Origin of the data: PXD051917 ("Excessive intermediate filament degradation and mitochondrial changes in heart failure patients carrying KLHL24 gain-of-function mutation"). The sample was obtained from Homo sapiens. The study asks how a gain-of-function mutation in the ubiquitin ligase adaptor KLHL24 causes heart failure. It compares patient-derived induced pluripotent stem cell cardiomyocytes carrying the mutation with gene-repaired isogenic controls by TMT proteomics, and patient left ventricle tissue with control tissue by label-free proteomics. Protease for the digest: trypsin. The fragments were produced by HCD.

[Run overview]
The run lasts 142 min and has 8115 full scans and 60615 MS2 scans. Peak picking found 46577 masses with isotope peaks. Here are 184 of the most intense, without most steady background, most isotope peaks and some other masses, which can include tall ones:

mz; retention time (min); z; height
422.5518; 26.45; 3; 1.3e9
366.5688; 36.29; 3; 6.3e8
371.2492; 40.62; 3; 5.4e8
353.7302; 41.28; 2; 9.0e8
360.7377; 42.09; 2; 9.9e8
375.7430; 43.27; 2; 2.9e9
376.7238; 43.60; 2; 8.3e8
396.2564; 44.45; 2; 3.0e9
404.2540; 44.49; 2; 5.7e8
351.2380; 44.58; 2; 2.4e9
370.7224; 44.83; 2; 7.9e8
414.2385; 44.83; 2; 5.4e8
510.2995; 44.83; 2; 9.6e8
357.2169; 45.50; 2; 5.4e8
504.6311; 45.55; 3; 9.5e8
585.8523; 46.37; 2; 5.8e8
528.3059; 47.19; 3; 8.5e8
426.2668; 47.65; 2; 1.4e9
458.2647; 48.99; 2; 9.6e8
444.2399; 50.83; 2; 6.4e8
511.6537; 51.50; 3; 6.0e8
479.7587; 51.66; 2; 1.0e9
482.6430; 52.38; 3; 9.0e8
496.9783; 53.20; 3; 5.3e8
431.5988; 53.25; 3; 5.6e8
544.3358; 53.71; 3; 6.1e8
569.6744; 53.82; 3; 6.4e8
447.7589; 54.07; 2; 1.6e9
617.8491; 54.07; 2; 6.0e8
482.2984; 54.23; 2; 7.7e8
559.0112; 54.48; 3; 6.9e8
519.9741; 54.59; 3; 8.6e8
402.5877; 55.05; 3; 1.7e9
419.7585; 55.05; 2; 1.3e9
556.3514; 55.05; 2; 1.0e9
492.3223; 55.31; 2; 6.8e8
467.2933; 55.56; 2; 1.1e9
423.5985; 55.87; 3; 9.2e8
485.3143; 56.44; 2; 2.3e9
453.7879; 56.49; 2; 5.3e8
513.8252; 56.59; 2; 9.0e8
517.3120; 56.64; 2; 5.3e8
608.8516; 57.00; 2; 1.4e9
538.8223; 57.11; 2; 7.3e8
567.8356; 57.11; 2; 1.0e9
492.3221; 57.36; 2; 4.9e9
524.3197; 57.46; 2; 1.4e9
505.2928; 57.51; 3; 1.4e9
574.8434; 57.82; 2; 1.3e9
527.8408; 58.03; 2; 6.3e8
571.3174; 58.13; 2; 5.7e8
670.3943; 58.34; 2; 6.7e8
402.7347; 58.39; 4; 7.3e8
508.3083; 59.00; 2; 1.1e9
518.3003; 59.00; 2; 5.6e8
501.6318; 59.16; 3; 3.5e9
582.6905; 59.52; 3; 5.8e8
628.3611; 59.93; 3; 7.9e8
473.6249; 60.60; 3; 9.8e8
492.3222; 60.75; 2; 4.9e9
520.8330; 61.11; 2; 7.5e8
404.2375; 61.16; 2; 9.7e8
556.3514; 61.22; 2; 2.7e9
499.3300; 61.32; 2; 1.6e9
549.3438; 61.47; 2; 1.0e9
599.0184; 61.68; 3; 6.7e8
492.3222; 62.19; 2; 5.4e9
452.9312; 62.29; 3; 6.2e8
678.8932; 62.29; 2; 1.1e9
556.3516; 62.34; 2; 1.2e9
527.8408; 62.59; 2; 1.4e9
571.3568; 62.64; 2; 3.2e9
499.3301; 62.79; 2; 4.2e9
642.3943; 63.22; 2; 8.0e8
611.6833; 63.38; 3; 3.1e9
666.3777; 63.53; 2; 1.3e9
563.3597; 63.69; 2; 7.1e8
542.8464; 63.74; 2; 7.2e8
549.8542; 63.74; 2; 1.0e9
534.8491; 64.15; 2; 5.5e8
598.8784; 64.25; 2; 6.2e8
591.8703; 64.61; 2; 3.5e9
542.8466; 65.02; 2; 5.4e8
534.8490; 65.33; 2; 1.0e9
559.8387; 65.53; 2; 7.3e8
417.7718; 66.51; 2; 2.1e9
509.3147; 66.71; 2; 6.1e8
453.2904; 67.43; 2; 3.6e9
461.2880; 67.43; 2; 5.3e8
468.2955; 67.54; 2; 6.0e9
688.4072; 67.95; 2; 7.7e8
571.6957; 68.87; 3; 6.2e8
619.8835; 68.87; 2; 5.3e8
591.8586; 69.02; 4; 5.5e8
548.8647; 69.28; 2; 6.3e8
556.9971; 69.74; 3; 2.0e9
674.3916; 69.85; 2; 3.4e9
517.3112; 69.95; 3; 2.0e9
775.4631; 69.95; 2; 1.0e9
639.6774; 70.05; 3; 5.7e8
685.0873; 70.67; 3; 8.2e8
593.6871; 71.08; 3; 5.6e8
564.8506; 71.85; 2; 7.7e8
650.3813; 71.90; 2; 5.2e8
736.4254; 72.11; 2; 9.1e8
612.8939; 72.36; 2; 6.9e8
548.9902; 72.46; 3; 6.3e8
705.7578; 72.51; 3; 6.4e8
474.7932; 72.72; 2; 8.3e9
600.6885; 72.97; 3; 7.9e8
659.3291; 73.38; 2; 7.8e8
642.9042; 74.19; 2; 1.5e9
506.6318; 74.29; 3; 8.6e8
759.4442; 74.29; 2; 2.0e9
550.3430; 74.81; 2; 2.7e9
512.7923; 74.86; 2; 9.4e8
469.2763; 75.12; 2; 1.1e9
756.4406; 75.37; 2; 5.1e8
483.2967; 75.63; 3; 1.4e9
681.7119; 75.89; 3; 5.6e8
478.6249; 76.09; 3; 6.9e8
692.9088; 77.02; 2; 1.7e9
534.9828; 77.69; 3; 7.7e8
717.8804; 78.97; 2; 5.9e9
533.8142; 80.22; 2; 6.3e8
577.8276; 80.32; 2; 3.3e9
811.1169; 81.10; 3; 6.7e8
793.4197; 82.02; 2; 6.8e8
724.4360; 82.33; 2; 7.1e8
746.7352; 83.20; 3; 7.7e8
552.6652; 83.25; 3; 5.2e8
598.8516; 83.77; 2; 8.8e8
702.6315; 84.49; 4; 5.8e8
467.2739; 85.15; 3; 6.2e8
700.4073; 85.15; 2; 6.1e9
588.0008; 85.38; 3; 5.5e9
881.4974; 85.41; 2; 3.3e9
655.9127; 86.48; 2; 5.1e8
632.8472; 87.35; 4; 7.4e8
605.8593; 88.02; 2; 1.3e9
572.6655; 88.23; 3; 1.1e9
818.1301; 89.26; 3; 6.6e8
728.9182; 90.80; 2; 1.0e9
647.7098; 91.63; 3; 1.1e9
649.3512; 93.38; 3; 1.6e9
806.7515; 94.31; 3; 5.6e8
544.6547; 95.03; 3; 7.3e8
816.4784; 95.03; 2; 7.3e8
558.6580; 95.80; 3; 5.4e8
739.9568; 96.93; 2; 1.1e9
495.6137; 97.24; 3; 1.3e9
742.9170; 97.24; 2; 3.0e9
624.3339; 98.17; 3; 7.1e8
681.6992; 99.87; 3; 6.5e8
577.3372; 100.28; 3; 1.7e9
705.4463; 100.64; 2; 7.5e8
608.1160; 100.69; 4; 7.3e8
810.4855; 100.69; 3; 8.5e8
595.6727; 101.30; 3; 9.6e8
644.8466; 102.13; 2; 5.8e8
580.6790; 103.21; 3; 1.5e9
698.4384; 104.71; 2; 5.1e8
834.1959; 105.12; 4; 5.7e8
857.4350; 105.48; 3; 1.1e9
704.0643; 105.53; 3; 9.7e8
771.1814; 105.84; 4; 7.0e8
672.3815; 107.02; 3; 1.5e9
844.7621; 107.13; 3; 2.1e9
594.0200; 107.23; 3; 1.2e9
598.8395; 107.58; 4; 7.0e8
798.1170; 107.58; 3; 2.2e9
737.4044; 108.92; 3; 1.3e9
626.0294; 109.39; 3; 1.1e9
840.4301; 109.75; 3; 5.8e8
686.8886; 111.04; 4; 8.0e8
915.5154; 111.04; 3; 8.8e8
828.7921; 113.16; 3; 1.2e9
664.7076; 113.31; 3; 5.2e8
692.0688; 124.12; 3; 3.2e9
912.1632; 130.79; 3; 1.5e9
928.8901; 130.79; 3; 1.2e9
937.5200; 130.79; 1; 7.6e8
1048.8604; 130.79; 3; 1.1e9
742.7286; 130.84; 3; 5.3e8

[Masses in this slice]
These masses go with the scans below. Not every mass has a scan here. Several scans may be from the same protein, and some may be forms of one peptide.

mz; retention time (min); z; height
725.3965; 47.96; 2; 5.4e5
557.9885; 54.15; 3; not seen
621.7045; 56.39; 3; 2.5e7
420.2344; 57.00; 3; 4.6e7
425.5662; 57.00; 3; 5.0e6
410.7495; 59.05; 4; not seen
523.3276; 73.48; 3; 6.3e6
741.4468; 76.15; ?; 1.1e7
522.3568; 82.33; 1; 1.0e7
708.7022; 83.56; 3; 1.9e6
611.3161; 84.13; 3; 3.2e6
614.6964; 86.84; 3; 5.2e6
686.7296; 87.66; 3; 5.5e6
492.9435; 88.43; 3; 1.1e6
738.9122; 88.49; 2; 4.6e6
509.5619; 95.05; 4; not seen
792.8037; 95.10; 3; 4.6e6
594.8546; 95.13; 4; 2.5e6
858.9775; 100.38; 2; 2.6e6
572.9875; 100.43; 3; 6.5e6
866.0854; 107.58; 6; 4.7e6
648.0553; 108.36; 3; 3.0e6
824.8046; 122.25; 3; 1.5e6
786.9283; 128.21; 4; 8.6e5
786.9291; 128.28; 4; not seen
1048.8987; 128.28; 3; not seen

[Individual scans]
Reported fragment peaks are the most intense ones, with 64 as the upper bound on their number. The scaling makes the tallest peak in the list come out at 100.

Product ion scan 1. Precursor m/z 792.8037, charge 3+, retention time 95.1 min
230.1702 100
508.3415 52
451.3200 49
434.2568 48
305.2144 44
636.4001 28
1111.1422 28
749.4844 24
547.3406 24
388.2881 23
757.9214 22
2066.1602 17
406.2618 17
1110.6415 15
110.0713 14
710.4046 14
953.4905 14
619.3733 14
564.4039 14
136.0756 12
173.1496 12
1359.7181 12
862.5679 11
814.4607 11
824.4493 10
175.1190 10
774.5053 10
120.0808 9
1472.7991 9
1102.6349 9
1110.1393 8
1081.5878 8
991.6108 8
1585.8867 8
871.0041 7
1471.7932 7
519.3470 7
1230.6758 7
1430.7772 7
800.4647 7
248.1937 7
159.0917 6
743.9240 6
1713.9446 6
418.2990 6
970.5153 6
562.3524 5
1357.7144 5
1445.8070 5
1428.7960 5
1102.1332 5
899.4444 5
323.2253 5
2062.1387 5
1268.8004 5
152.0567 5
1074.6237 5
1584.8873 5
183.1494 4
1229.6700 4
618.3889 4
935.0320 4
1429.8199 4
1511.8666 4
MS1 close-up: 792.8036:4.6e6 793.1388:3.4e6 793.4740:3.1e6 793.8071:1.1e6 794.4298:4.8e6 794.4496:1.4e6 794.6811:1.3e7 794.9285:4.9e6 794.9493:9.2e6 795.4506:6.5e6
Peak labels:
- y1 +K[TMTpro], 451.3200
- y2 +G, 508.3415
- y3 +Q, 636.4001
- y4 +L, 749.4844
- y5 +L, 862.5679
- y6 +E, 991.6108
- b1 +[TMTpro]-E, 434.2568
- b2 +I, 547.3406
- b3 +Y, 710.4046
- b4 +N, 824.4493
- b5 +E, 953.4905
- b7++ +K[TMTpro]E, 757.9214
- b8++ +L, 814.4607
- b9++ +L, 871.0041
- b10++ +Q, 935.0320
- y3-H2O, 618.3889
- y3-NH3, 619.3733
- a1, 406.2618
- a2, 519.3470
- internal EK[TMTpro], 562.3524
- imm(Y), 136.0756
- whole tag, 305.2144
Match: [TMTpro]-EIYNEK[TMTpro]ELLQGK[TMTpro]
Conf.: 99%

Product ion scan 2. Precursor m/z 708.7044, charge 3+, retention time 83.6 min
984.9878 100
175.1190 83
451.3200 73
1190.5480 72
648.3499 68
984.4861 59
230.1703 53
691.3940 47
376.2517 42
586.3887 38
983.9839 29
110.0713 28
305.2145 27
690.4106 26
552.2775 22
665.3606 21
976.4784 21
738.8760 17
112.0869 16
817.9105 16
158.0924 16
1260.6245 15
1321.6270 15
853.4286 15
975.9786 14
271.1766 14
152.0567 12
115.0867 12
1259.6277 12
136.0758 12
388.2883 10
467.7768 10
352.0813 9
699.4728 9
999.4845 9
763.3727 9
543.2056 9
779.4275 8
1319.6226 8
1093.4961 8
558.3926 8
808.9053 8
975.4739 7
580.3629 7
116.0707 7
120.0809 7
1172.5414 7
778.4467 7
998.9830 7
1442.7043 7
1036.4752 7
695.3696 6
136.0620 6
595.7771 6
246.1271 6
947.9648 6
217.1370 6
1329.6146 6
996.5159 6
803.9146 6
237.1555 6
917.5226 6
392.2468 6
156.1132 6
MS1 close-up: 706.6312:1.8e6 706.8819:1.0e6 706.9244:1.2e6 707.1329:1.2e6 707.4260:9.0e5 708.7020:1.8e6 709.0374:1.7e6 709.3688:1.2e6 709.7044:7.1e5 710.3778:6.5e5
Peak labels:
- y1 +R, 175.1190
- y6, 648.3499
- y7 +D, 763.3727
- y10 +GSE, 1036.4752
- y11 +G, 1093.4961
- y12 +P, 1190.5480
- y12++, 595.7771
- b1 +[TMTpro]-S, 392.2468
- b2 +C[Carbamidomethyl], 552.2775
- b3 +I, 665.3606
- b4 +L, 778.4467
- b5++ +R, 467.7768
- b11++, 738.8760
- b13++ +AS, 817.9105
- b14++ +A, 853.4286
- y1-NH3, 158.0924
- y2-NH3, 271.1766
- y12-H2O, 1172.5414
- y13-NH3, 1329.6146
- y14-NH3, 1442.7043
- b5-NH3, 917.5226
- b13-H2O++, 808.9053
- internal PGGSED, 543.2056
- imm(R-NH3), 112.0869
- whole tag, 305.2145
Match: [TMTpro]-SC[Carbamidomethyl]ILRPGGSEDASAMLR
Conf.: 90%

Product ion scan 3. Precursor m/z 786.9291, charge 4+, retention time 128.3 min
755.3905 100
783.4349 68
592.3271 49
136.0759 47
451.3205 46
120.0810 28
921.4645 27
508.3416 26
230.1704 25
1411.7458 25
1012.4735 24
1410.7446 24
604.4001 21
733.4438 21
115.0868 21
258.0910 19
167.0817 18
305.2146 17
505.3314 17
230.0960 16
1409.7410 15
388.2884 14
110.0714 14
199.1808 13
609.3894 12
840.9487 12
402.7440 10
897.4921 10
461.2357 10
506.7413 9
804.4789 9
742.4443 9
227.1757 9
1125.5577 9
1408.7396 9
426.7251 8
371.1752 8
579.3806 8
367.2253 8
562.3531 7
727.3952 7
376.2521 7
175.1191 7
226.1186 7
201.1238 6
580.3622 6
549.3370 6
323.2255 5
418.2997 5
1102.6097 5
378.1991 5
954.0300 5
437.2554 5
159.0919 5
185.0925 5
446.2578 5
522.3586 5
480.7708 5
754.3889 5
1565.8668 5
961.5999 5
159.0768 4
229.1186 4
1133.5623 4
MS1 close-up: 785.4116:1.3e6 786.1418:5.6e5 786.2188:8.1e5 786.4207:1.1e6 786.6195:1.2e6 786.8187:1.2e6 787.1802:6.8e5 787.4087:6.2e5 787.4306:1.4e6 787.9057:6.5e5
Peak labels:
- y1 +K[TMTpro], 451.3205
- y6++, 549.3370
- y10, 1565.8668
- y10++, 783.4349
- y11++ +D, 840.9487
- y12++ +L, 897.4921
- y13++ +I, 954.0300
- b1 +[TMTpro]-A, 376.2521
- b3 +TD, 592.3271
- b4 +Y, 755.3905
- b6 +PC[Carbamidomethyl], 1012.4735
- b7 +L, 1125.5577
- a4, 727.3952
- internal LL-CO, 199.1808
- internal LD-CO, 201.1238
- internal PQ, 226.1186
- internal LL, 227.1757
- internal LD, 229.1186
- internal PC[Carbamidomethyl]-CO, 230.0960
- internal PC[Carbamidomethyl], 258.0910
- internal PC[Carbamidomethyl]L, 371.1752
- imm(F), 120.0810
- imm(Y), 136.0759
- whole tag, 305.2146
Match: [TMTpro]-ATDYPC[Carbamidomethyl]LLILDPQNEFETLRK[TMTpro]
Conf.: 99%

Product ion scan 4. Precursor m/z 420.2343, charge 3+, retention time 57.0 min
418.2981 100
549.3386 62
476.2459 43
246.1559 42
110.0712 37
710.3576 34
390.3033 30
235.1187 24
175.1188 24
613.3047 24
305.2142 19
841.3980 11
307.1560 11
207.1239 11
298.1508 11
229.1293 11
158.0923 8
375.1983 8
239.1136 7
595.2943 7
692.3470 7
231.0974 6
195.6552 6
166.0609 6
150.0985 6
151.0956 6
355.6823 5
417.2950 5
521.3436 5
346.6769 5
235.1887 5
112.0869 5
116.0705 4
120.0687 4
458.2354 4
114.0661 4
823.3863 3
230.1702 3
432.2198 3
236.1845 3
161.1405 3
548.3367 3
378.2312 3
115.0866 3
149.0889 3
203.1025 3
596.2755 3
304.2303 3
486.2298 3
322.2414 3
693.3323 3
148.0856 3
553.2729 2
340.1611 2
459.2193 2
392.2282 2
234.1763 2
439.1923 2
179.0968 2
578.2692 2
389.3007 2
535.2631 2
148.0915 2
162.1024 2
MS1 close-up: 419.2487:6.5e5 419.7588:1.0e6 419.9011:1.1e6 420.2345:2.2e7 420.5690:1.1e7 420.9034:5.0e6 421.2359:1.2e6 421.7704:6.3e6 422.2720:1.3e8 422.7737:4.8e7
Peak labels:
- y1 +R, 175.1188
- y2 +A, 246.1559
- y3 +E, 375.1983
- y4 +T, 476.2459
- y5 +H, 613.3047
- y5++, 307.1560
- y6 +P, 710.3576
- y6++, 355.6823
- y7 +M, 841.3980
- b1 +[TMTpro]-I, 418.2981
- b2 +M, 549.3386
- b4++ +PH, 392.2282
- y1-NH3, 158.0923
- y2-NH3, 229.1293
- y3-H2O++, 179.0968
- y4-H2O, 458.2354
- y4-NH3, 459.2193
- y5-H2O, 595.2943
- y5-NH3, 596.2755
- y5-H2O++, 298.1508
- y6-H2O, 692.3470
- y6-NH3, 693.3323
- y6-H2O++, 346.6769
- y7-H2O, 823.3863
- a1, 390.3033
- a2, 521.3436
- internal TE-CO, 203.1025
- internal PH-CO, 207.1239
- internal TE, 231.0974
- internal PH, 235.1187
- internal HT, 239.1136
- internal HTEA, 439.1923
- imm(H), 110.0712
- imm(R-NH3), 112.0869
- whole tag, 305.2142
Match: [TMTpro]-IMPHTEAR
Conf.: 99%

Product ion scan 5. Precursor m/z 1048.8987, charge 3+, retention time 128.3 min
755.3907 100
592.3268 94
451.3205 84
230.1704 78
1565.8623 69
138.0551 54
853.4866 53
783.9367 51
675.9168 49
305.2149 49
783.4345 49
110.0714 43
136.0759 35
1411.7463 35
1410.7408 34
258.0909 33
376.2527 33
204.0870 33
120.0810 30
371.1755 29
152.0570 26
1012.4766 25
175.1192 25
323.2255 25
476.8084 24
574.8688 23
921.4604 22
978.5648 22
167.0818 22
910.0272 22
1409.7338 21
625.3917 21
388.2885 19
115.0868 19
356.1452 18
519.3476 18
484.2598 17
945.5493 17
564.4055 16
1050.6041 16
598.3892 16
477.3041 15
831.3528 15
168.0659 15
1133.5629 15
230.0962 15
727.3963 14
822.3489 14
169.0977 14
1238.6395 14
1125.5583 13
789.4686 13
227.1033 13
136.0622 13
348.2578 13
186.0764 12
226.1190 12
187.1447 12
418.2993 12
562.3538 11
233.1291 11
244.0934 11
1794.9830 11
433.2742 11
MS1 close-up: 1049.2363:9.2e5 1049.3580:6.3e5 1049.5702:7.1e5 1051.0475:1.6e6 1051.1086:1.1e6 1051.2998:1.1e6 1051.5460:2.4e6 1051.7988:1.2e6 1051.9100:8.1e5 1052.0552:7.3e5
The same neutral mass as scan 3, in a different charge state and at about the same time. Shared peaks include scan 3's b1, b3, b4, b6, b7, y1, y10 and y10++.
Peak labels:
- y1 +K[TMTpro], 451.3205
- y10, 1565.8623
- y10++, 783.4345
- b1 +[TMTpro]-A, 376.2527
- b2 +T, 477.3041
- b3 +D, 592.3268
- b4 +Y, 755.3907
- b6 +PC[Carbamidomethyl], 1012.4766
- b7 +L, 1125.5583
- b8 +L, 1238.6395
- a1, 348.2578
- a4, 727.3963
- internal PC[Carbamidomethyl]L, 371.1755
- internal PC[Carbamidomethyl]LL, 484.2598
- imm(F), 120.0810
- imm(Y), 136.0759
- whole tag, 305.2149
- y10++ isotope, 783.9367
Match: [TMTpro]-ATDYPC[Carbamidomethyl]LLILDPQNEFETLRK[TMTpro]
Conf.: 90%

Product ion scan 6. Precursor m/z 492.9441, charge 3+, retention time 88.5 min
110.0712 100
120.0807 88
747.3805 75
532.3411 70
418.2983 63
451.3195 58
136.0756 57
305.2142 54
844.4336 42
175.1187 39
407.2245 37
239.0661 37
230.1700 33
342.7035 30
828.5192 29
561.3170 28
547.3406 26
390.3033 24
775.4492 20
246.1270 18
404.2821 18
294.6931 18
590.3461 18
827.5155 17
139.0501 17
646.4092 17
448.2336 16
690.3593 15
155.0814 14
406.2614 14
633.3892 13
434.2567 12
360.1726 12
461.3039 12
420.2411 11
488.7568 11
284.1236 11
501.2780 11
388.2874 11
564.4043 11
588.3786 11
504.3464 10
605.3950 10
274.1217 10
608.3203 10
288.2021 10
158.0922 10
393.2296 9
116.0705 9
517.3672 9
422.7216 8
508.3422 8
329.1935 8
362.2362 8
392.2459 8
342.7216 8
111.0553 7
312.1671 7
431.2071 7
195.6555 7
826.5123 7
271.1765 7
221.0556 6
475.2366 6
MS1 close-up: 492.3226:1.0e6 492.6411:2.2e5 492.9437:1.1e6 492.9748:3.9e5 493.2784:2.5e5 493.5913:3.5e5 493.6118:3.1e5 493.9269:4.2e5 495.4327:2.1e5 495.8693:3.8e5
Peak labels:
- y1 +R, 175.1187
- y2 +I, 288.2021
- y3 +C[Carbamidomethyl], 448.2336
- y4 +L, 561.3170
- y5 +E, 690.3593
- y6 +G, 747.3805
- y7 +P, 844.4336
- y7++, 422.7216
- b1 +[TMTpro]-L, 418.2983
- b2 +N, 532.3411
- b3 +T, 633.3892
- y1-NH3, 158.0922
- y2-NH3, 271.1765
- y3-NH3, 431.2071
- a1, 390.3033
- a2, 504.3464
- a3, 605.3950
- internal PGE, 284.1236
- whole tag, 305.2142
Match: [TMTpro]-LNTPGELC[Carbamidomethyl]IR
Conf.: 99%

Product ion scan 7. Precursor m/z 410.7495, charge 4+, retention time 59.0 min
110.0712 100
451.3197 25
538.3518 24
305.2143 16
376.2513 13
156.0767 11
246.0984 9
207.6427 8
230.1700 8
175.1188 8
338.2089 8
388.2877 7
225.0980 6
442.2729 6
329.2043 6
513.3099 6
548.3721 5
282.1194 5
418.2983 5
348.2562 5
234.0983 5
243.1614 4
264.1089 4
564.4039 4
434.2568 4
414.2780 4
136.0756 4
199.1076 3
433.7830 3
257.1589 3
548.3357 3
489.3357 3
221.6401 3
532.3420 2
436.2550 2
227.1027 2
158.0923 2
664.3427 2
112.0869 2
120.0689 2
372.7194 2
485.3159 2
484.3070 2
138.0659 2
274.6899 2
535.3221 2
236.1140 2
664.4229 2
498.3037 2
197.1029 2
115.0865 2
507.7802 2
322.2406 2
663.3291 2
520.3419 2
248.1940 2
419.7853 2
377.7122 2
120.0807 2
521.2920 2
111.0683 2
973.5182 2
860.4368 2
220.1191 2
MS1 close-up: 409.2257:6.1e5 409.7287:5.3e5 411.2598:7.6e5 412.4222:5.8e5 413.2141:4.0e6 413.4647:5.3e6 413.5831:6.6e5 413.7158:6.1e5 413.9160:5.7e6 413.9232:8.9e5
Peak labels:
- y1 +K[TMTpro], 451.3197
- y2 +L, 564.4039
- b1 +[TMTpro]-A, 376.2513
- b2 +H, 513.3099
- b2++, 257.1589
- a1, 348.2562
- a2, 485.3159
- internal PE-CO, 199.1076
- internal PE, 227.1027
- imm(H), 110.0712
- whole tag, 305.2143
Match: [TMTpro]-AHVTHPELK[TMTpro]
Conf.: 95%

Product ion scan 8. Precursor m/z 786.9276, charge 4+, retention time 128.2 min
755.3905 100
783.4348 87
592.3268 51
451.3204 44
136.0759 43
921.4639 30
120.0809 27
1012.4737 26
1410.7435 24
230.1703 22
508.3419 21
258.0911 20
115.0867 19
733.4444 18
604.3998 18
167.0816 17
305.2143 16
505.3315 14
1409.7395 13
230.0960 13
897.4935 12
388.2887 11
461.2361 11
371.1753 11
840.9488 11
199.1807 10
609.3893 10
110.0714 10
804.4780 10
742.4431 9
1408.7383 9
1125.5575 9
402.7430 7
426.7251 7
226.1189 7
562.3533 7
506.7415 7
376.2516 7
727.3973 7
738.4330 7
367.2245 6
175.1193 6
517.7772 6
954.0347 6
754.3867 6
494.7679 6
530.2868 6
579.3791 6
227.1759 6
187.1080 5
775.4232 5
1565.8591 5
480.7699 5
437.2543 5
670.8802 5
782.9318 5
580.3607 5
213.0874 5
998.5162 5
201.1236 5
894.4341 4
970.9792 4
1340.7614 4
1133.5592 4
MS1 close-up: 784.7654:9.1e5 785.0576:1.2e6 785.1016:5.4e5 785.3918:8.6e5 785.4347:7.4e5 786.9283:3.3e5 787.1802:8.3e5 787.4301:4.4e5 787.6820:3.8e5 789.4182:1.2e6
Same precursor as scan 3 and at about the same time. Recurring here: that scan's b6, b7, y1, y10, y10++, y11++, y12++ and y13++.
Peak labels:
- y1 +K[TMTpro], 451.3204
- y8, 1340.7614
- y8++, 670.8802
- y10 +PQ, 1565.8591
- y10++, 783.4348
- y11++ +D, 840.9488
- y12++ +L, 897.4935
- y13++ +I, 954.0347
- b1 +[TMTpro]-A, 376.2516
- b3 +TD, 592.3268
- b4 +Y, 755.3905
- b6 +PC[Carbamidomethyl], 1012.4737
- b7 +L, 1125.5575
- a4, 727.3973
- internal LL-CO, 199.1807
- internal DP, 213.0874
- internal PQ, 226.1189
- internal LL, 227.1759
- internal PC[Carbamidomethyl]-CO, 230.0960
- internal PC[Carbamidomethyl], 258.0911
- internal PC[Carbamidomethyl]L, 371.1753
- imm(F), 120.0809
- imm(Y), 136.0759
- whole tag, 305.2143
Match: [TMTpro]-ATDYPC[Carbamidomethyl]LLILDPQNEFETLRK[TMTpro]
Conf.: 99%

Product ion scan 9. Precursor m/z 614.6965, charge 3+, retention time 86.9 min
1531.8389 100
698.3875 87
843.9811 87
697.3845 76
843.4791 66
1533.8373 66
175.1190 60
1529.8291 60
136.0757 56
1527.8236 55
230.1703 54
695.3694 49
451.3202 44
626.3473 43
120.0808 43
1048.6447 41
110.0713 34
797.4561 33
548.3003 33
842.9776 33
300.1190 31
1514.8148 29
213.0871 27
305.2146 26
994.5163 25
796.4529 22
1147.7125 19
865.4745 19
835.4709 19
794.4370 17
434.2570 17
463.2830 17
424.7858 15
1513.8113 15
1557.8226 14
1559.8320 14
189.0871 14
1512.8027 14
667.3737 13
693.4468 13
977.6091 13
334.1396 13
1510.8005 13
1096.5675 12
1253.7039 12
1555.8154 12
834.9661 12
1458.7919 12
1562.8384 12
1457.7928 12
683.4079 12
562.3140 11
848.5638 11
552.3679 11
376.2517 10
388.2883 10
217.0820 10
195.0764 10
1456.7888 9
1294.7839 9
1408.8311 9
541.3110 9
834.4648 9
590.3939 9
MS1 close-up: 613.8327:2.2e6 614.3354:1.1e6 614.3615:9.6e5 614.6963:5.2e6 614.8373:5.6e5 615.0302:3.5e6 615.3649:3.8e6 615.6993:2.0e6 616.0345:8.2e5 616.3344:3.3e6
Peak labels:
- y1 +R, 175.1190
- y4 +IQK[TMTpro], 848.5638
- y4++, 424.7858
- y5 +E, 977.6091
- y6 +A, 1048.6447
- y7 +V, 1147.7125
- y8 +F, 1294.7839
- y9 +N, 1408.8311
- b1 +[TMTpro]-E, 434.2570
- b2 +N, 548.3003
- b3 +F, 695.3694
- b4 +V, 794.4370
- b5 +A, 865.4745
- b6 +E, 994.5163
- y2-NH3, 590.3939
- a3, 667.3737
- imm(F), 120.0808
- whole tag, 305.2146
Match: [TMTpro]-ENFVAEIQK[TMTpro]R
Conf.: 99%

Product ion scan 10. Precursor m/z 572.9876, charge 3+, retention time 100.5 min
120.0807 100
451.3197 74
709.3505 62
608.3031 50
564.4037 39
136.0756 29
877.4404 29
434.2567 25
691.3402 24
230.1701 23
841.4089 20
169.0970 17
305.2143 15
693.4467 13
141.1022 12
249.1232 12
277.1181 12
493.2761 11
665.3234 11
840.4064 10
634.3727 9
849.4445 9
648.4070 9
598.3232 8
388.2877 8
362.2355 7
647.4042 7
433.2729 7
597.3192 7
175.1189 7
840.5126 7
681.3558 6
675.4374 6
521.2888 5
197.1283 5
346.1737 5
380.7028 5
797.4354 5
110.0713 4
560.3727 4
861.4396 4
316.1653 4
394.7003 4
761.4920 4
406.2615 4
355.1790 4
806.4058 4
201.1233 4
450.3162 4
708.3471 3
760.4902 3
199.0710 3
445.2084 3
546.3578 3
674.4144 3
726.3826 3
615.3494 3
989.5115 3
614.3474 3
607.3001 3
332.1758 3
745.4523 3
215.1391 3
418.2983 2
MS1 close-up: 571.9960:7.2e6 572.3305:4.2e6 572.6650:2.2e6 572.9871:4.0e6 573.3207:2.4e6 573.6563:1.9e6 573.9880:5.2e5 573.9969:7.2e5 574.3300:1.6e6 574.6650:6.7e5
Peak labels:
- y1 +K[TMTpro], 451.3197
- y2 +L, 564.4037
- y3 +E, 693.4467
- y4 +F, 840.5126
- b1 +[TMTpro]-G, 362.2355
- b2 +M, 493.2761
- b3 +D, 608.3031
- b4 +T, 709.3505
- b5 +P, 806.4058
- b6 +A, 877.4404
- y3-H2O, 675.4374
- b4-H2O, 691.3402
- a4, 681.3558
- a6, 849.4445
- internal PA-CO, 141.1022
- internal PA, 169.0970
- internal FE-CO, 249.1232
- internal FE, 277.1181
- internal PAF, 316.1653
- internal PAFE, 445.2084
- imm(F), 120.0807
- whole tag, 305.2143
Match: [TMTpro]-GMDTPAFELK[TMTpro]
Conf.: 99%

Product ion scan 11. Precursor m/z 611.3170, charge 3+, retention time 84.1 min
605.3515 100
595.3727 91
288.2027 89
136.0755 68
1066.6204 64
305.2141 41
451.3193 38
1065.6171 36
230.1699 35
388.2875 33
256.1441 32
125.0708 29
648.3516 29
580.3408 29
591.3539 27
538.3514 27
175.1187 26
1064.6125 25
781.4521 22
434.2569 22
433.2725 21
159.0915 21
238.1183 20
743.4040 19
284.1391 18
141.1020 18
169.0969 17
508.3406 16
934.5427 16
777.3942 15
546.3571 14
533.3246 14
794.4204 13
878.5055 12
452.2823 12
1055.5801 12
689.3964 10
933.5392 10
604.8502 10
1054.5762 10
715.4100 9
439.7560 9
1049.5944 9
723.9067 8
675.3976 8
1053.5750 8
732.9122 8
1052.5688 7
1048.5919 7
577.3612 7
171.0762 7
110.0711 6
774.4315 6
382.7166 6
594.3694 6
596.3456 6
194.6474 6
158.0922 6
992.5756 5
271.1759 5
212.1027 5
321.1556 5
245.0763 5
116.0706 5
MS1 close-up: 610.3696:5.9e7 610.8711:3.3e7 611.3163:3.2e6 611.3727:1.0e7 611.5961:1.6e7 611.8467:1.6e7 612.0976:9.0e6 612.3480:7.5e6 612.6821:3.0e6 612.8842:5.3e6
Peak labels:
- y1 +K[TMTpro], 451.3193
- y2 +G, 508.3406
- y3 +S, 595.3727
- b1 +[TMTpro]-F, 452.2823
- b2 +Q, 580.3408
- b3 +Y, 743.4040
- y3-H2O, 577.3612
- a3, 715.4100
- imm(Y), 136.0755
- whole tag, 305.2141
Match: [TMTpro]-FQYYEDSSGK[TMTpro]
Conf.: 99%
Likely interfering peptide: [TMTpro]-EVDEK[TMTpro]PASTPWGSK[TMTpro], 4+, precursor 611.60. Ions: b2 533.3246, y2 538.3514, b3 648.3516, b4 777.3942, y4 781.4521, y5 878.5055

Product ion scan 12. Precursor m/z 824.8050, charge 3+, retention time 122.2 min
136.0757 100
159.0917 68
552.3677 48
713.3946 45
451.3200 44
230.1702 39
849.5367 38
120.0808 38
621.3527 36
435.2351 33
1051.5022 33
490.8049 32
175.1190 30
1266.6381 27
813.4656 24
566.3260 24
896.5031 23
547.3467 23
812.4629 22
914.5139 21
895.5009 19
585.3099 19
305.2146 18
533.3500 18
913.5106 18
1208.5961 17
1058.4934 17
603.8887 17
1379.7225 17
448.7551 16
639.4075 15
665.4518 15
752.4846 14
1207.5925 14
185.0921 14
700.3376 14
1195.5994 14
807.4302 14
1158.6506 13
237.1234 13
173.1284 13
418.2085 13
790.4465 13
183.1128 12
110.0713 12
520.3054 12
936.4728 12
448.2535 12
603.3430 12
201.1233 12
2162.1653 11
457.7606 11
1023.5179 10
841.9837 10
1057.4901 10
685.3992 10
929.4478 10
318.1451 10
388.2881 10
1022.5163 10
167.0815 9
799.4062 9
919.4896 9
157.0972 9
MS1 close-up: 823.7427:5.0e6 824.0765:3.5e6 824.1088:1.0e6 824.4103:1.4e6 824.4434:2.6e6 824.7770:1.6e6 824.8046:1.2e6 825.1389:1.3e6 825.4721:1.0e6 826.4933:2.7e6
Peak labels:
- y1 +R, 175.1190
- y3 +PY, 435.2351
- y6 +IIE, 790.4465
- y7 +E, 919.4896
- y9 +FE, 1195.5994
- y10 +A, 1266.6381
- y11 +I, 1379.7225
- b3++ +[TMTpro]-K[TMTpro]EN, 490.8049
- b4++ +I, 547.3467
- b5++ +I, 603.8887
- b6++ +A, 639.4075
- b9++ +FEE, 841.9837
- y3-NH3, 418.2085
- b2-NH3, 849.5367
- imm(F), 120.0808
- imm(Y), 136.0757
- whole tag, 305.2146
Match: [TMTpro]-K[TMTpro]ENIIAFEEIIEPYR
Conf.: 99%
Likely interfering peptide: [TMTpro]-NTTWEDVGLWDPSLTK[TMTpro], 3+, precursor 824.11. Ions: y1 451.3200, b2 520.3054, y2 552.3677, b3 621.3527, y3 665.4518, y4 752.4846, b4 807.4302, b5 936.4728, b6 1051.5022, b8 1207.5925

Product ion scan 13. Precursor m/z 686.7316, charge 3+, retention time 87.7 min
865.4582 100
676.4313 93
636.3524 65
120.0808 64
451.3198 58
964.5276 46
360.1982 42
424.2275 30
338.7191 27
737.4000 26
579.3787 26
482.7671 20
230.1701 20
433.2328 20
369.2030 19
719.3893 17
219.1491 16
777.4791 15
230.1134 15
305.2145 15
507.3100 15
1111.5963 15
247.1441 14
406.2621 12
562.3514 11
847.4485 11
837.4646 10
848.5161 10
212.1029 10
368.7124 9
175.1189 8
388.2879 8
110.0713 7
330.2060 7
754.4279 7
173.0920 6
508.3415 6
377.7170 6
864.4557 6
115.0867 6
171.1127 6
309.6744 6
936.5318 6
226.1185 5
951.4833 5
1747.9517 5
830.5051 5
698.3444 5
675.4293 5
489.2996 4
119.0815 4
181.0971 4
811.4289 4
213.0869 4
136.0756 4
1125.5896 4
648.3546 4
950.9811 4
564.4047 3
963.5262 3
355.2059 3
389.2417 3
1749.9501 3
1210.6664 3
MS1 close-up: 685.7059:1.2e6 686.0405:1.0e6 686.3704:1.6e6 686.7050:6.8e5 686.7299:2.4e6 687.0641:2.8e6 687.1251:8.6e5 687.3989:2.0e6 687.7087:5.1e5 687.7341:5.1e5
Peak labels:
- y1 +K[TMTpro], 451.3198
- y2 +Q, 579.3787
- y3 +P, 676.4313
- y3++, 338.7191
- y4 +T, 777.4791
- y4++, 389.2417
- y5 +A, 848.5161
- b1 +[TMTpro]-T, 406.2621
- b2 +T, 507.3100
- b3 +E, 636.3524
- b4 +T, 737.4000
- b5 +Q, 865.4582
- b6 +V, 964.5276
- b7 +F, 1111.5963
- b8 +V, 1210.6664
- y2-NH3, 562.3514
- y3-NH3++, 330.2060
- y5-H2O, 830.5051
- b2-H2O, 489.2996
- b4-H2O, 719.3893
- b5-H2O, 847.4485
- a5, 837.4646
- a6, 936.5318
- internal VA, 171.1127
- internal AT, 173.0920
- internal TQ-H2O, 212.1029
- internal VF-CO, 219.1491
- internal PQ, 226.1185
- internal TQ, 230.1134
- internal VF, 247.1441
- imm(F), 120.0808
- whole tag, 305.2145
Match: [TMTpro]-TTETQVFVATPQK[TMTpro]
Conf.: 99%

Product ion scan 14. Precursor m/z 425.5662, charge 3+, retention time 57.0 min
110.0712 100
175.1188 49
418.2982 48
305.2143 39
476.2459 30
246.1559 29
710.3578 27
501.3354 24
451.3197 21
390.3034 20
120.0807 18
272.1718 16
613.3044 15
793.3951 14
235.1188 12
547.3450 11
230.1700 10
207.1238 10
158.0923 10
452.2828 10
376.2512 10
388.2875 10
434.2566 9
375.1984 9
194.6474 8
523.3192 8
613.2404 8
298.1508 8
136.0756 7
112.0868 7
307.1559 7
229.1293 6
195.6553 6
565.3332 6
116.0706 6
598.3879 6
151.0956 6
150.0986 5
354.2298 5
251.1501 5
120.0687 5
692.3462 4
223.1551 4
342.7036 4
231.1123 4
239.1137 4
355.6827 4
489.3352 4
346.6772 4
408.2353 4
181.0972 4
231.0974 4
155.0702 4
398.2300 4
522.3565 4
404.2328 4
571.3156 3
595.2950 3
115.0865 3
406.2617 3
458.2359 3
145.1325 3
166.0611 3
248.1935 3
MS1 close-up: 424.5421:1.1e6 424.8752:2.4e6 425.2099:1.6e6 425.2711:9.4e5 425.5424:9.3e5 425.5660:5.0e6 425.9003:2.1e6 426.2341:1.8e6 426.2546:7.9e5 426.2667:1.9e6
Compared with scan 4, the neutral mass is about 16.00 Da heavier. Recurring here: scan 4's y1, y2, y3, y4, y5, y5++, y6 and y6++. Moved by the same mass: that scan's b2 to 565.3332.
Peak labels:
- y1 +R, 175.1188
- y2 +A, 246.1559
- y3 +E, 375.1984
- y4 +T, 476.2459
- y5 +H, 613.3044
- y5++, 307.1559
- y6 +P, 710.3578
- y6++, 355.6827
- b1 +[TMTpro]-I, 418.2982
- b2 +M[Oxidation], 565.3332
- y1-NH3, 158.0923
- y2-NH3, 229.1293
- y4-H2O, 458.2359
- y5-H2O, 595.2950
- y5-H2O++, 298.1508
- y6-H2O, 692.3462
- y6-H2O++, 346.6772
- y7-CH4SO, 793.3951
- b2-CH4SO, 501.3354
- b3-CH4SO, 598.3879
- a1, 390.3034
- p-CH4SO+++, 404.2328
- internal PH-CO, 207.1238
- internal TE, 231.0974
- internal PH, 235.1188
- internal HT, 239.1137
- imm(H), 110.0712
- imm(R-NH3), 112.0868
- whole tag, 305.2143
Match: [TMTpro]-IM[Oxidation]PHTEAR
Conf.: 99%

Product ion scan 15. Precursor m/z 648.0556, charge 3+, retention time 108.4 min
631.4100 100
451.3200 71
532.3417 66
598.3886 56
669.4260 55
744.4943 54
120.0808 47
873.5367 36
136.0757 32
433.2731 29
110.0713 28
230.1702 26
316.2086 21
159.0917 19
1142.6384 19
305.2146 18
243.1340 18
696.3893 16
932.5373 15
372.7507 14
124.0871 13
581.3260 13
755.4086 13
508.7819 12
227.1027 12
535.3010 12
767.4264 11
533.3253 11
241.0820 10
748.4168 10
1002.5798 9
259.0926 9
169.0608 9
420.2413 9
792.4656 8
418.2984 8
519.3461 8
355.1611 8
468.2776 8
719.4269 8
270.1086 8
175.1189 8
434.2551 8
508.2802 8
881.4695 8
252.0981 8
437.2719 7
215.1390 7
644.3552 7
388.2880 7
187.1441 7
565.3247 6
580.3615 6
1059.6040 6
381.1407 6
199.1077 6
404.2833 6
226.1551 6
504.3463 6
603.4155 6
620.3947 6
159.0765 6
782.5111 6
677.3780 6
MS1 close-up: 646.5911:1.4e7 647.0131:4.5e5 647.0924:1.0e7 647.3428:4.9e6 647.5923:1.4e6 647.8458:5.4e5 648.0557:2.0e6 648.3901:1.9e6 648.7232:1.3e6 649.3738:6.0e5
Peak labels:
- y1 +K[TMTpro], 451.3200
- y2 +F, 598.3886
- y3 +A, 669.4260
- y4 +I, 782.5111
- b1 +[TMTpro]-Q, 433.2731
- b2 +V, 532.3417
- b3 +V, 631.4100
- b4 +L, 744.4943
- b5 +E, 873.5367
- b6 +E, 1002.5798
- b7 +G, 1059.6040
- b8-H2O, 1142.6384
- a2, 504.3463
- a3, 603.4155
- internal GT, 159.0765
- internal TI-CO, 187.1441
- internal TI, 215.1390
- internal EE-H2O, 241.0820
- internal LE, 243.1340
- internal EE, 259.0926
- imm(F), 120.0808
- whole tag, 305.2146
Match: [TMTpro]-QVVLEEGTIAFK[TMTpro]
Conf.: 99%

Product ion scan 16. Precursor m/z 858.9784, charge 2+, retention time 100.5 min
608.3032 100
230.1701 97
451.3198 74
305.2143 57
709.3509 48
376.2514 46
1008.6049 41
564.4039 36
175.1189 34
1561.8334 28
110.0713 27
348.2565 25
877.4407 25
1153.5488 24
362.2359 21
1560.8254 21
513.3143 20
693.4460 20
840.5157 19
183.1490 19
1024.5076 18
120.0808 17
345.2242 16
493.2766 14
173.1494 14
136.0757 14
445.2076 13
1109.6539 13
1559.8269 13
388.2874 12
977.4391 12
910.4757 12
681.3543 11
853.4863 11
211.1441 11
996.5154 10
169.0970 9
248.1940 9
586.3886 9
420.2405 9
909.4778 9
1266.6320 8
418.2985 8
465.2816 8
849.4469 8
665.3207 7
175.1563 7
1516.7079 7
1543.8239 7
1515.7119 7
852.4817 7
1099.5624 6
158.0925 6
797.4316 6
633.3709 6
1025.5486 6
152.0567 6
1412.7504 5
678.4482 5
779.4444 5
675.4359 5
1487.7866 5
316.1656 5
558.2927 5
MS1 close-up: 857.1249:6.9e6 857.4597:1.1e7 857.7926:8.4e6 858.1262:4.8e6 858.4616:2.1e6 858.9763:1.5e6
The same neutral mass as scan 10, at another charge and at about the same time. Shared peaks include scan 10's b2, b3, b4, b6, y1, y2, y3 and y4.
Peak labels:
- y1 +K[TMTpro], 451.3198
- y2 +L, 564.4039
- y3 +E, 693.4460
- y4 +F, 840.5157
- y6 +PA, 1008.6049
- y7 +T, 1109.6539
- b1 +[TMTpro]-G, 362.2359
- b2 +M, 493.2766
- b3 +D, 608.3032
- b4 +T, 709.3509
- b6 +PA, 877.4407
- b7 +F, 1024.5076
- b8 +E, 1153.5488
- b9 +L, 1266.6320
- y3-H2O, 675.4359
- a2, 465.2816
- a4, 681.3543
- a6, 849.4469
- a7, 996.5154
- internal PA, 169.0970
- internal PAF, 316.1656
- internal PAFE, 445.2076
- internal PAFEL, 558.2927
- imm(F), 120.0808
- whole tag, 305.2143
Match: [TMTpro]-GMDTPAFELK[TMTpro]
Conf.: 99%

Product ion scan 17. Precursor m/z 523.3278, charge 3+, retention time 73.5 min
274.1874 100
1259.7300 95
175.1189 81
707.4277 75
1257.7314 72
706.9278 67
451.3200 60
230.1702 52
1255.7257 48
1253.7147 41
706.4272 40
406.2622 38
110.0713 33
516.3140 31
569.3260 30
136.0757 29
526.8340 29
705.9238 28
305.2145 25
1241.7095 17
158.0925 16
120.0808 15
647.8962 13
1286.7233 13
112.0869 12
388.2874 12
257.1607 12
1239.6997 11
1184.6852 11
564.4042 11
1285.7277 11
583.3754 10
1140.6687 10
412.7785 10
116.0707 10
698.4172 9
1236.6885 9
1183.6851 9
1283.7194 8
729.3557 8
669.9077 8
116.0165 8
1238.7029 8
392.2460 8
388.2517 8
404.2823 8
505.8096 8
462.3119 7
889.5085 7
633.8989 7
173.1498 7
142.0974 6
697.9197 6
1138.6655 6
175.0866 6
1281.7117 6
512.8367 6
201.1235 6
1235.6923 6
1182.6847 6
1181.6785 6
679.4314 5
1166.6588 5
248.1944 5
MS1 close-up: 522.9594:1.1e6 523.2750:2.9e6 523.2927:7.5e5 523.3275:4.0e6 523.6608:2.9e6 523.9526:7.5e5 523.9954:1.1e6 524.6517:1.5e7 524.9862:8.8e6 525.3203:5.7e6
Peak labels:
- y1 +R, 175.1189
- y2 +V, 274.1874
- y4 +LE, 516.3140
- b1 +[TMTpro]-S, 392.2460
- b2++ +K[TMTpro], 412.7785
- b3++ +V, 462.3119
- b4++ +E, 526.8340
- b5++ +L, 583.3754
- b6++ +E, 647.8962
- y1-NH3, 158.0925
- y2-NH3, 257.1607
- imm(R-NH3), 112.0869
- whole tag, 305.2145
Match: [TMTpro]-SK[TMTpro]VELEVR
Conf.: 99%

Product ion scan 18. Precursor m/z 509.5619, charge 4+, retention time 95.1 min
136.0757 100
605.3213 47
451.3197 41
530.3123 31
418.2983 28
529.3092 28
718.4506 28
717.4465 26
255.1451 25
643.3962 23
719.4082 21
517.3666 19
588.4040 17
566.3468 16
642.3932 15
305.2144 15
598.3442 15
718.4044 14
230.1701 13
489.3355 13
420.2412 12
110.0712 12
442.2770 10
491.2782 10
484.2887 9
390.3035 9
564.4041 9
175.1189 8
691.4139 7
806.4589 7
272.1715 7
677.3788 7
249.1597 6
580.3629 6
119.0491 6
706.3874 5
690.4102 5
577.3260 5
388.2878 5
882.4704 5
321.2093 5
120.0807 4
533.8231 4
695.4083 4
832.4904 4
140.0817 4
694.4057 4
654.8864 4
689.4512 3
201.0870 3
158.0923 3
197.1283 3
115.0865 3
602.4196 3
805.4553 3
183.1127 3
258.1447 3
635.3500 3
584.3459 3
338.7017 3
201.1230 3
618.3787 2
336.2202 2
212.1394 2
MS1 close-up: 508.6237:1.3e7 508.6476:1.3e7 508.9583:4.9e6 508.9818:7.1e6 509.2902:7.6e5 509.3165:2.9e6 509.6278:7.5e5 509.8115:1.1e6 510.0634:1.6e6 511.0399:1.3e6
Peak labels:
- y1 +K[TMTpro], 451.3197
- y2 +L, 564.4041
- b1 +[TMTpro]-D, 420.2412
- b3++ +K[TMTpro]D, 484.2887
- b4++ +V, 533.8231
- b5++ +E, 598.3442
- b6++ +L, 654.8864
- imm(Y), 136.0757
- whole tag, 305.2144
Match: [TMTpro]-DK[TMTpro]DVELYLK[TMTpro]
Conf.: 99%
Likely interfering peptide: [TMTpro]-DANLYISGLPR, 3+, precursor 508.29. Ions: y1 175.1189, y2 272.1715, y4 442.2770, b2 491.2782, y5 529.3092, b3 605.3213, y6 642.3932, b4 718.4044, y7 805.4553

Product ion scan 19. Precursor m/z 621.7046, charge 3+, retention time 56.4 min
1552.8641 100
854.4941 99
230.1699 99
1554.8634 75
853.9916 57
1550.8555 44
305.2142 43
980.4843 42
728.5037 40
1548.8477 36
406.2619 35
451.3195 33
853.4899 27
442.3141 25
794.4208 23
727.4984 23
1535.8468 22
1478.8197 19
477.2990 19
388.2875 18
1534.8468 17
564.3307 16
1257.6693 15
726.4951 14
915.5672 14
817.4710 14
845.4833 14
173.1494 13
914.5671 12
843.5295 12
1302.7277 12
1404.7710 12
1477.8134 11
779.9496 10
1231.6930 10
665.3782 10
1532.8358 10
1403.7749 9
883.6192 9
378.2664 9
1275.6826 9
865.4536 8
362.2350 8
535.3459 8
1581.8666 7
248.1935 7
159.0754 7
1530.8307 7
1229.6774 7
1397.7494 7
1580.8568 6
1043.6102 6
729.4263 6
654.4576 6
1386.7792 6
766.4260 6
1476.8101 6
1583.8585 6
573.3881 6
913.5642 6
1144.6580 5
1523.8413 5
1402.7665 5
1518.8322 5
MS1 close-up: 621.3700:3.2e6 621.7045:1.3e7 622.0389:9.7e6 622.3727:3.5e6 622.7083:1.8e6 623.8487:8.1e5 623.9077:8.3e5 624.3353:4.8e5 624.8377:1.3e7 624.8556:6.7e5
Peak labels:
- y1 +K[TMTpro], 451.3195
- y2 +K[TMTpro], 883.6192
- y2++, 442.3141
- y4++ +AD, 535.3459
- y8++, 729.4263
- b1 +[TMTpro]-T, 406.2619
- b2 +A, 477.2990
- b3 +S, 564.3307
- b4 +T, 665.3782
- b5 +E, 794.4208
- b6 +A, 865.4536
- b7 +D, 980.4843
- a1, 378.2664
- a5, 766.4260
- whole tag, 305.2142
Match: [TMTpro]-TASTEADK[TMTpro]K[TMTpro]
Conf.: 99%

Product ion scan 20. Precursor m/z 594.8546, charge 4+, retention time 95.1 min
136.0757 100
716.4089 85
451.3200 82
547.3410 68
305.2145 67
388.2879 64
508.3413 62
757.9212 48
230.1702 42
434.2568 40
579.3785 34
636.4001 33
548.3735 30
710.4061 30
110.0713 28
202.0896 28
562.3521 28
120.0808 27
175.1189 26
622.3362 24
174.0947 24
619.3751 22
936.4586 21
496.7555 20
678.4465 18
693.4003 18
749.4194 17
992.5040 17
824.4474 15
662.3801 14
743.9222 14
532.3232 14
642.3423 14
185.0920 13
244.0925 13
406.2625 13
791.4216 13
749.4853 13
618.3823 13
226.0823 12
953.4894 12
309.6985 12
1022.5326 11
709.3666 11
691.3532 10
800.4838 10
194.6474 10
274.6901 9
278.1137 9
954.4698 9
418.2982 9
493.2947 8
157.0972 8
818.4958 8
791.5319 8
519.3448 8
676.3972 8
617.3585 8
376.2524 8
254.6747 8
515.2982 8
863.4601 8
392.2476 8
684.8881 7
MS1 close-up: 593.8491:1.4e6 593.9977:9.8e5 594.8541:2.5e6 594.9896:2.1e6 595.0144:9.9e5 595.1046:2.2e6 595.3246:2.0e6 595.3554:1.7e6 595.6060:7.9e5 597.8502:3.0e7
The same neutral mass as scan 1, at another charge and at about the same time. Recurring here: scan 1's b3, b4, b5, b7++, y1, y2, y3 and y4.
Peak labels:
- y1 +K[TMTpro], 451.3200
- y2 +G, 508.3413
- y2++, 254.6747
- y3 +Q, 636.4001
- y4 +L, 749.4853
- b1 +[TMTpro]-E, 434.2568
- b2 +I, 547.3410
- b3 +Y, 710.4061
- b4 +N, 824.4474
- b5 +E, 953.4894
- b6++ +K[TMTpro], 693.4003
- b7++ +E, 757.9212
- y3-NH3, 619.3751
- b5-NH3, 936.4586
- b6-NH3++, 684.8881
- a1, 406.2625
- a2, 519.3448
- internal NE-H2O, 226.0823
- internal NE, 244.0925
- internal YN, 278.1137
- internal EK[TMTpro], 562.3521
- internal NEK[TMTpro], 676.3972
- imm(Y), 136.0757
- whole tag, 305.2145
Match: [TMTpro]-EIYNEK[TMTpro]ELLQGK[TMTpro]
Conf.: 99%
Likely interfering peptide: [TMTpro]-TSESTGSLPSPFLR, 3+, precursor 594.99. Ions: y1 175.1189, b2 493.2947, y4 532.3232, b3 622.3362, b4 709.3666, y6 716.4089, b7 954.4698

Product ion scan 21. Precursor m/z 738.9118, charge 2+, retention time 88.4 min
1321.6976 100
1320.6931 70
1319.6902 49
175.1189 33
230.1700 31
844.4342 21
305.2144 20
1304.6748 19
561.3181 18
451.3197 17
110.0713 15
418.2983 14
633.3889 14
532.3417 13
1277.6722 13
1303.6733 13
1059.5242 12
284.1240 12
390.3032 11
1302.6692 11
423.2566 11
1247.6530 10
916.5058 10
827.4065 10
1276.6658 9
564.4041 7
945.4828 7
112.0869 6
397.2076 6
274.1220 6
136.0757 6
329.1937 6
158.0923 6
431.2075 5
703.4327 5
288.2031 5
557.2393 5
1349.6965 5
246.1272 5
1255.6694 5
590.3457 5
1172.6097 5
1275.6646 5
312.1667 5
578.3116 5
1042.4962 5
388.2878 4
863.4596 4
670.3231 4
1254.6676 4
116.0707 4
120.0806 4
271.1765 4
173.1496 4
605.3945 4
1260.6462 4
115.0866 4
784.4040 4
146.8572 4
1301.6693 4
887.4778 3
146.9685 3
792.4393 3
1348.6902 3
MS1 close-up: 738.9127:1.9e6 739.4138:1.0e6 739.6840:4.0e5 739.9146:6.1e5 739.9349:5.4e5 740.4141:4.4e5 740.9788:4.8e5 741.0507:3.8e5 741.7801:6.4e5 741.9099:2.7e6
The same neutral mass as scan 6, in a different charge state and at about the same time. The peaks in common include that scan's b1, b2, b3, y1, y2, y4 and y7.
Peak labels:
- y1 +R, 175.1189
- y2 +I, 288.2031
- y4 +LC[Carbamidomethyl], 561.3181
- y7 +PGE, 844.4342
- y8 +T, 945.4828
- y9 +N, 1059.5242
- b1 +[TMTpro]-L, 418.2983
- b2 +N, 532.3417
- b3 +T, 633.3889
- b6 +PGE, 916.5058
- y1-NH3, 158.0923
- y2-NH3, 271.1765
- y3-NH3, 431.2075
- y7-NH3, 827.4065
- y9-NH3, 1042.4962
- a1, 390.3032
- a3, 605.3945
- internal PGE, 284.1240
- internal PGEL, 397.2076
- internal PGELC[Carbamidomethyl], 557.2393
- internal PGELC[Carbamidomethyl]I, 670.3231
- imm(R-NH3), 112.0869
- whole tag, 305.2144
Match: [TMTpro]-LNTPGELC[Carbamidomethyl]IR
Conf.: 99%

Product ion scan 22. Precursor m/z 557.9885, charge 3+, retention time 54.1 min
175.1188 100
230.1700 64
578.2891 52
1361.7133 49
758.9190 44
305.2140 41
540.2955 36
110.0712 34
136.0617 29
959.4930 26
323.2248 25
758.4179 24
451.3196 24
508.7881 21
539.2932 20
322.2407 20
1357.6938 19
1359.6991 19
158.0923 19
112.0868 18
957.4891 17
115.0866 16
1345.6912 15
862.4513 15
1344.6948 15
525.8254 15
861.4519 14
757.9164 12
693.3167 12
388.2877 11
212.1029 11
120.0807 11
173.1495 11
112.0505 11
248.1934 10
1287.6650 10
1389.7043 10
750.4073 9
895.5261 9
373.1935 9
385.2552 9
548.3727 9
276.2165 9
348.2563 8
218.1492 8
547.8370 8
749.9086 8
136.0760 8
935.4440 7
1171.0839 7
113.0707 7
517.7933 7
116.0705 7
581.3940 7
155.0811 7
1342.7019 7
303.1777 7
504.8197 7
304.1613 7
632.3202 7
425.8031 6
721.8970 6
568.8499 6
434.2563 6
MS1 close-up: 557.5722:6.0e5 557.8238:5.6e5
Peak labels:
- y1 +R, 175.1188
- y2 +Q, 303.1777
- y5 +SST, 578.2891
- y6 +D, 693.3167
- y8 +LE, 935.4440
- b2++ +[TMTpro]-K[TMTpro]L, 425.8031
- b4++ +ED, 547.8370
- y1-NH3, 158.0923
- imm(R-NH3), 112.0868
- whole tag, 305.2140
Match: [TMTpro]-K[TMTpro]LEDSSTQR
Conf.: 99%

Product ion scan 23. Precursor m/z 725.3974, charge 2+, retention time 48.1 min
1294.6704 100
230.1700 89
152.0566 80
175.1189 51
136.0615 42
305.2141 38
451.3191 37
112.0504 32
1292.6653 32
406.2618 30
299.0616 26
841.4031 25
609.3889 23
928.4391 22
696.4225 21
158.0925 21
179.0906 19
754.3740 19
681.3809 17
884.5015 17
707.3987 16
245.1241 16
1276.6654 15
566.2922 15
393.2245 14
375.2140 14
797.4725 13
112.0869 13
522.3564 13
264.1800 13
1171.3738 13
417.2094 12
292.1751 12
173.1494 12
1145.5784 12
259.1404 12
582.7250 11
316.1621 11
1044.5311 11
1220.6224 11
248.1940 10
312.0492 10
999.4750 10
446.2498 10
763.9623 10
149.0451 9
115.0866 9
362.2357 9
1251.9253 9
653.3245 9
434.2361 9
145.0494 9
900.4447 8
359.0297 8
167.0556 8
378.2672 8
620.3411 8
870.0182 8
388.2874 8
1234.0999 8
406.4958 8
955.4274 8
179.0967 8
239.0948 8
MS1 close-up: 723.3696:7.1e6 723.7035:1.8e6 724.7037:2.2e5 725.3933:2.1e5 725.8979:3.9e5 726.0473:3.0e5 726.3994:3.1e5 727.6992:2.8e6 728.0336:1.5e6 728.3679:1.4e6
Peak labels:
- y1 +K[TMTpro], 451.3191
- y2 +A, 522.3564
- y3 +S, 609.3889
- y4 +S, 696.4225
- y5 +T, 797.4725
- y6 +S, 884.5015
- y7 +C[Carbamidomethyl], 1044.5311
- b1 +[TMTpro]-T, 406.2618
- b2 +C[Carbamidomethyl], 566.2922
- b3 +S, 653.3245
- b4 +T, 754.3740
- b5 +S, 841.4031
- b6 +S, 928.4391
- b7 +A, 999.4750
- y6-NH3++, 434.2361
- a1, 378.2672
- a6, 900.4447
- whole tag, 305.2141
Match: [TMTpro]-TC[Carbamidomethyl]STSSAK[TMTpro]
Conf.: 99%

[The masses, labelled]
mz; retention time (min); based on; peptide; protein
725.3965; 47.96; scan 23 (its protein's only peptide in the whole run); [TMTpro]-TC[Carbamidomethyl]STSSAK[TMTpro]; ASAP1 (rests on one peptide)
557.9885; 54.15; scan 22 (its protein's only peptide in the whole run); [TMTpro]-K[TMTpro]LEDSSTQR; INO80 (rests on one peptide)
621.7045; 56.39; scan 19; [TMTpro]-TASTEADK[TMTpro]K[TMTpro]; THOP1
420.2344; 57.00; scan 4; [TMTpro]-IMPHTEAR; ACSF2
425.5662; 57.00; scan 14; [TMTpro]-IM[Oxidation]PHTEAR; ACSF2
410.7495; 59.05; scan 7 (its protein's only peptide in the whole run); [TMTpro]-AHVTHPELK[TMTpro]; NSA2 (rests on one peptide)
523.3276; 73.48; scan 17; [TMTpro]-SK[TMTpro]VELEVR; ITGB3
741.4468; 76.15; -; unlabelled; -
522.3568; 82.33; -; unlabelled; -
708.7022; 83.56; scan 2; [TMTpro]-SC[Carbamidomethyl]ILRPGGSEDASAMLR; THOP1
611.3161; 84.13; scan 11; [TMTpro]-FQYYEDSSGK[TMTpro]; ITGB3
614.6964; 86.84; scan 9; [TMTpro]-ENFVAEIQK[TMTpro]R; HARS2
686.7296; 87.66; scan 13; [TMTpro]-TTETQVFVATPQK[TMTpro]; HARS2
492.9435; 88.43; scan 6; [TMTpro]-LNTPGELC[Carbamidomethyl]IR; ACSF2
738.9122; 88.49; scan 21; [TMTpro]-LNTPGELC[Carbamidomethyl]IR; ACSF2
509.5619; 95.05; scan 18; [TMTpro]-DK[TMTpro]DVELYLK[TMTpro]; TBC1D13
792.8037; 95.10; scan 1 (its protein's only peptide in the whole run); [TMTpro]-EIYNEK[TMTpro]ELLQGK[TMTpro]; EIF3E (rests on one peptide)
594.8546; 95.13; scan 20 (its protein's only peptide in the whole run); [TMTpro]-EIYNEK[TMTpro]ELLQGK[TMTpro]; EIF3E (rests on one peptide)
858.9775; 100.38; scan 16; [TMTpro]-GMDTPAFELK[TMTpro]; HARS2
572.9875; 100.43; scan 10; [TMTpro]-GMDTPAFELK[TMTpro]; HARS2
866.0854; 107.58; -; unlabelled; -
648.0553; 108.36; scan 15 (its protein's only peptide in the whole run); [TMTpro]-QVVLEEGTIAFK[TMTpro]; CD36 (rests on one peptide)
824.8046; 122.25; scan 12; [TMTpro]-K[TMTpro]ENIIAFEEIIEPYR; SLC12A2
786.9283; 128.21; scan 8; [TMTpro]-ATDYPC[Carbamidomethyl]LLILDPQNEFETLRK[TMTpro]; TBC1D13
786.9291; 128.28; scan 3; [TMTpro]-ATDYPC[Carbamidomethyl]LLILDPQNEFETLRK[TMTpro]; TBC1D13
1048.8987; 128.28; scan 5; [TMTpro]-ATDYPC[Carbamidomethyl]LLILDPQNEFETLRK[TMTpro]; TBC1D13

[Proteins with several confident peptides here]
- Scans 2 and 19: 2 peptides of Thimet oligopeptidase (THOP1, P52888). These scans cover residues 96-104 and 643-659 of its 689 residues.
- Scans 3, 5, 8 and 18: 2 peptides of TBC1 domain family member 13 (TBC1D13, Q9NVG8). These scans cover residues 140-160 and 297-305 of its 400 residues.
- Scans 4, 6, 14 and 21: 2 peptides of Medium-chain acyl-CoA ligase ACSF2, mitochondrial (ACSF2, Q96CM8). These scans cover residues 436-443 and 455-464 of its 615 residues.
- Scans 9, 10, 13 and 16: 3 peptides of Histidine--tRNA ligase, mitochondrial (HARS2, P49590). These scans cover residues 92-101, 407-419 and 493-502 of its 506 residues.
- Scans 11 and 17: 2 peptides of Integrin beta-3 (ITGB3, P05106). These scans cover residues 379-386 and 693-702 of its 788 residues.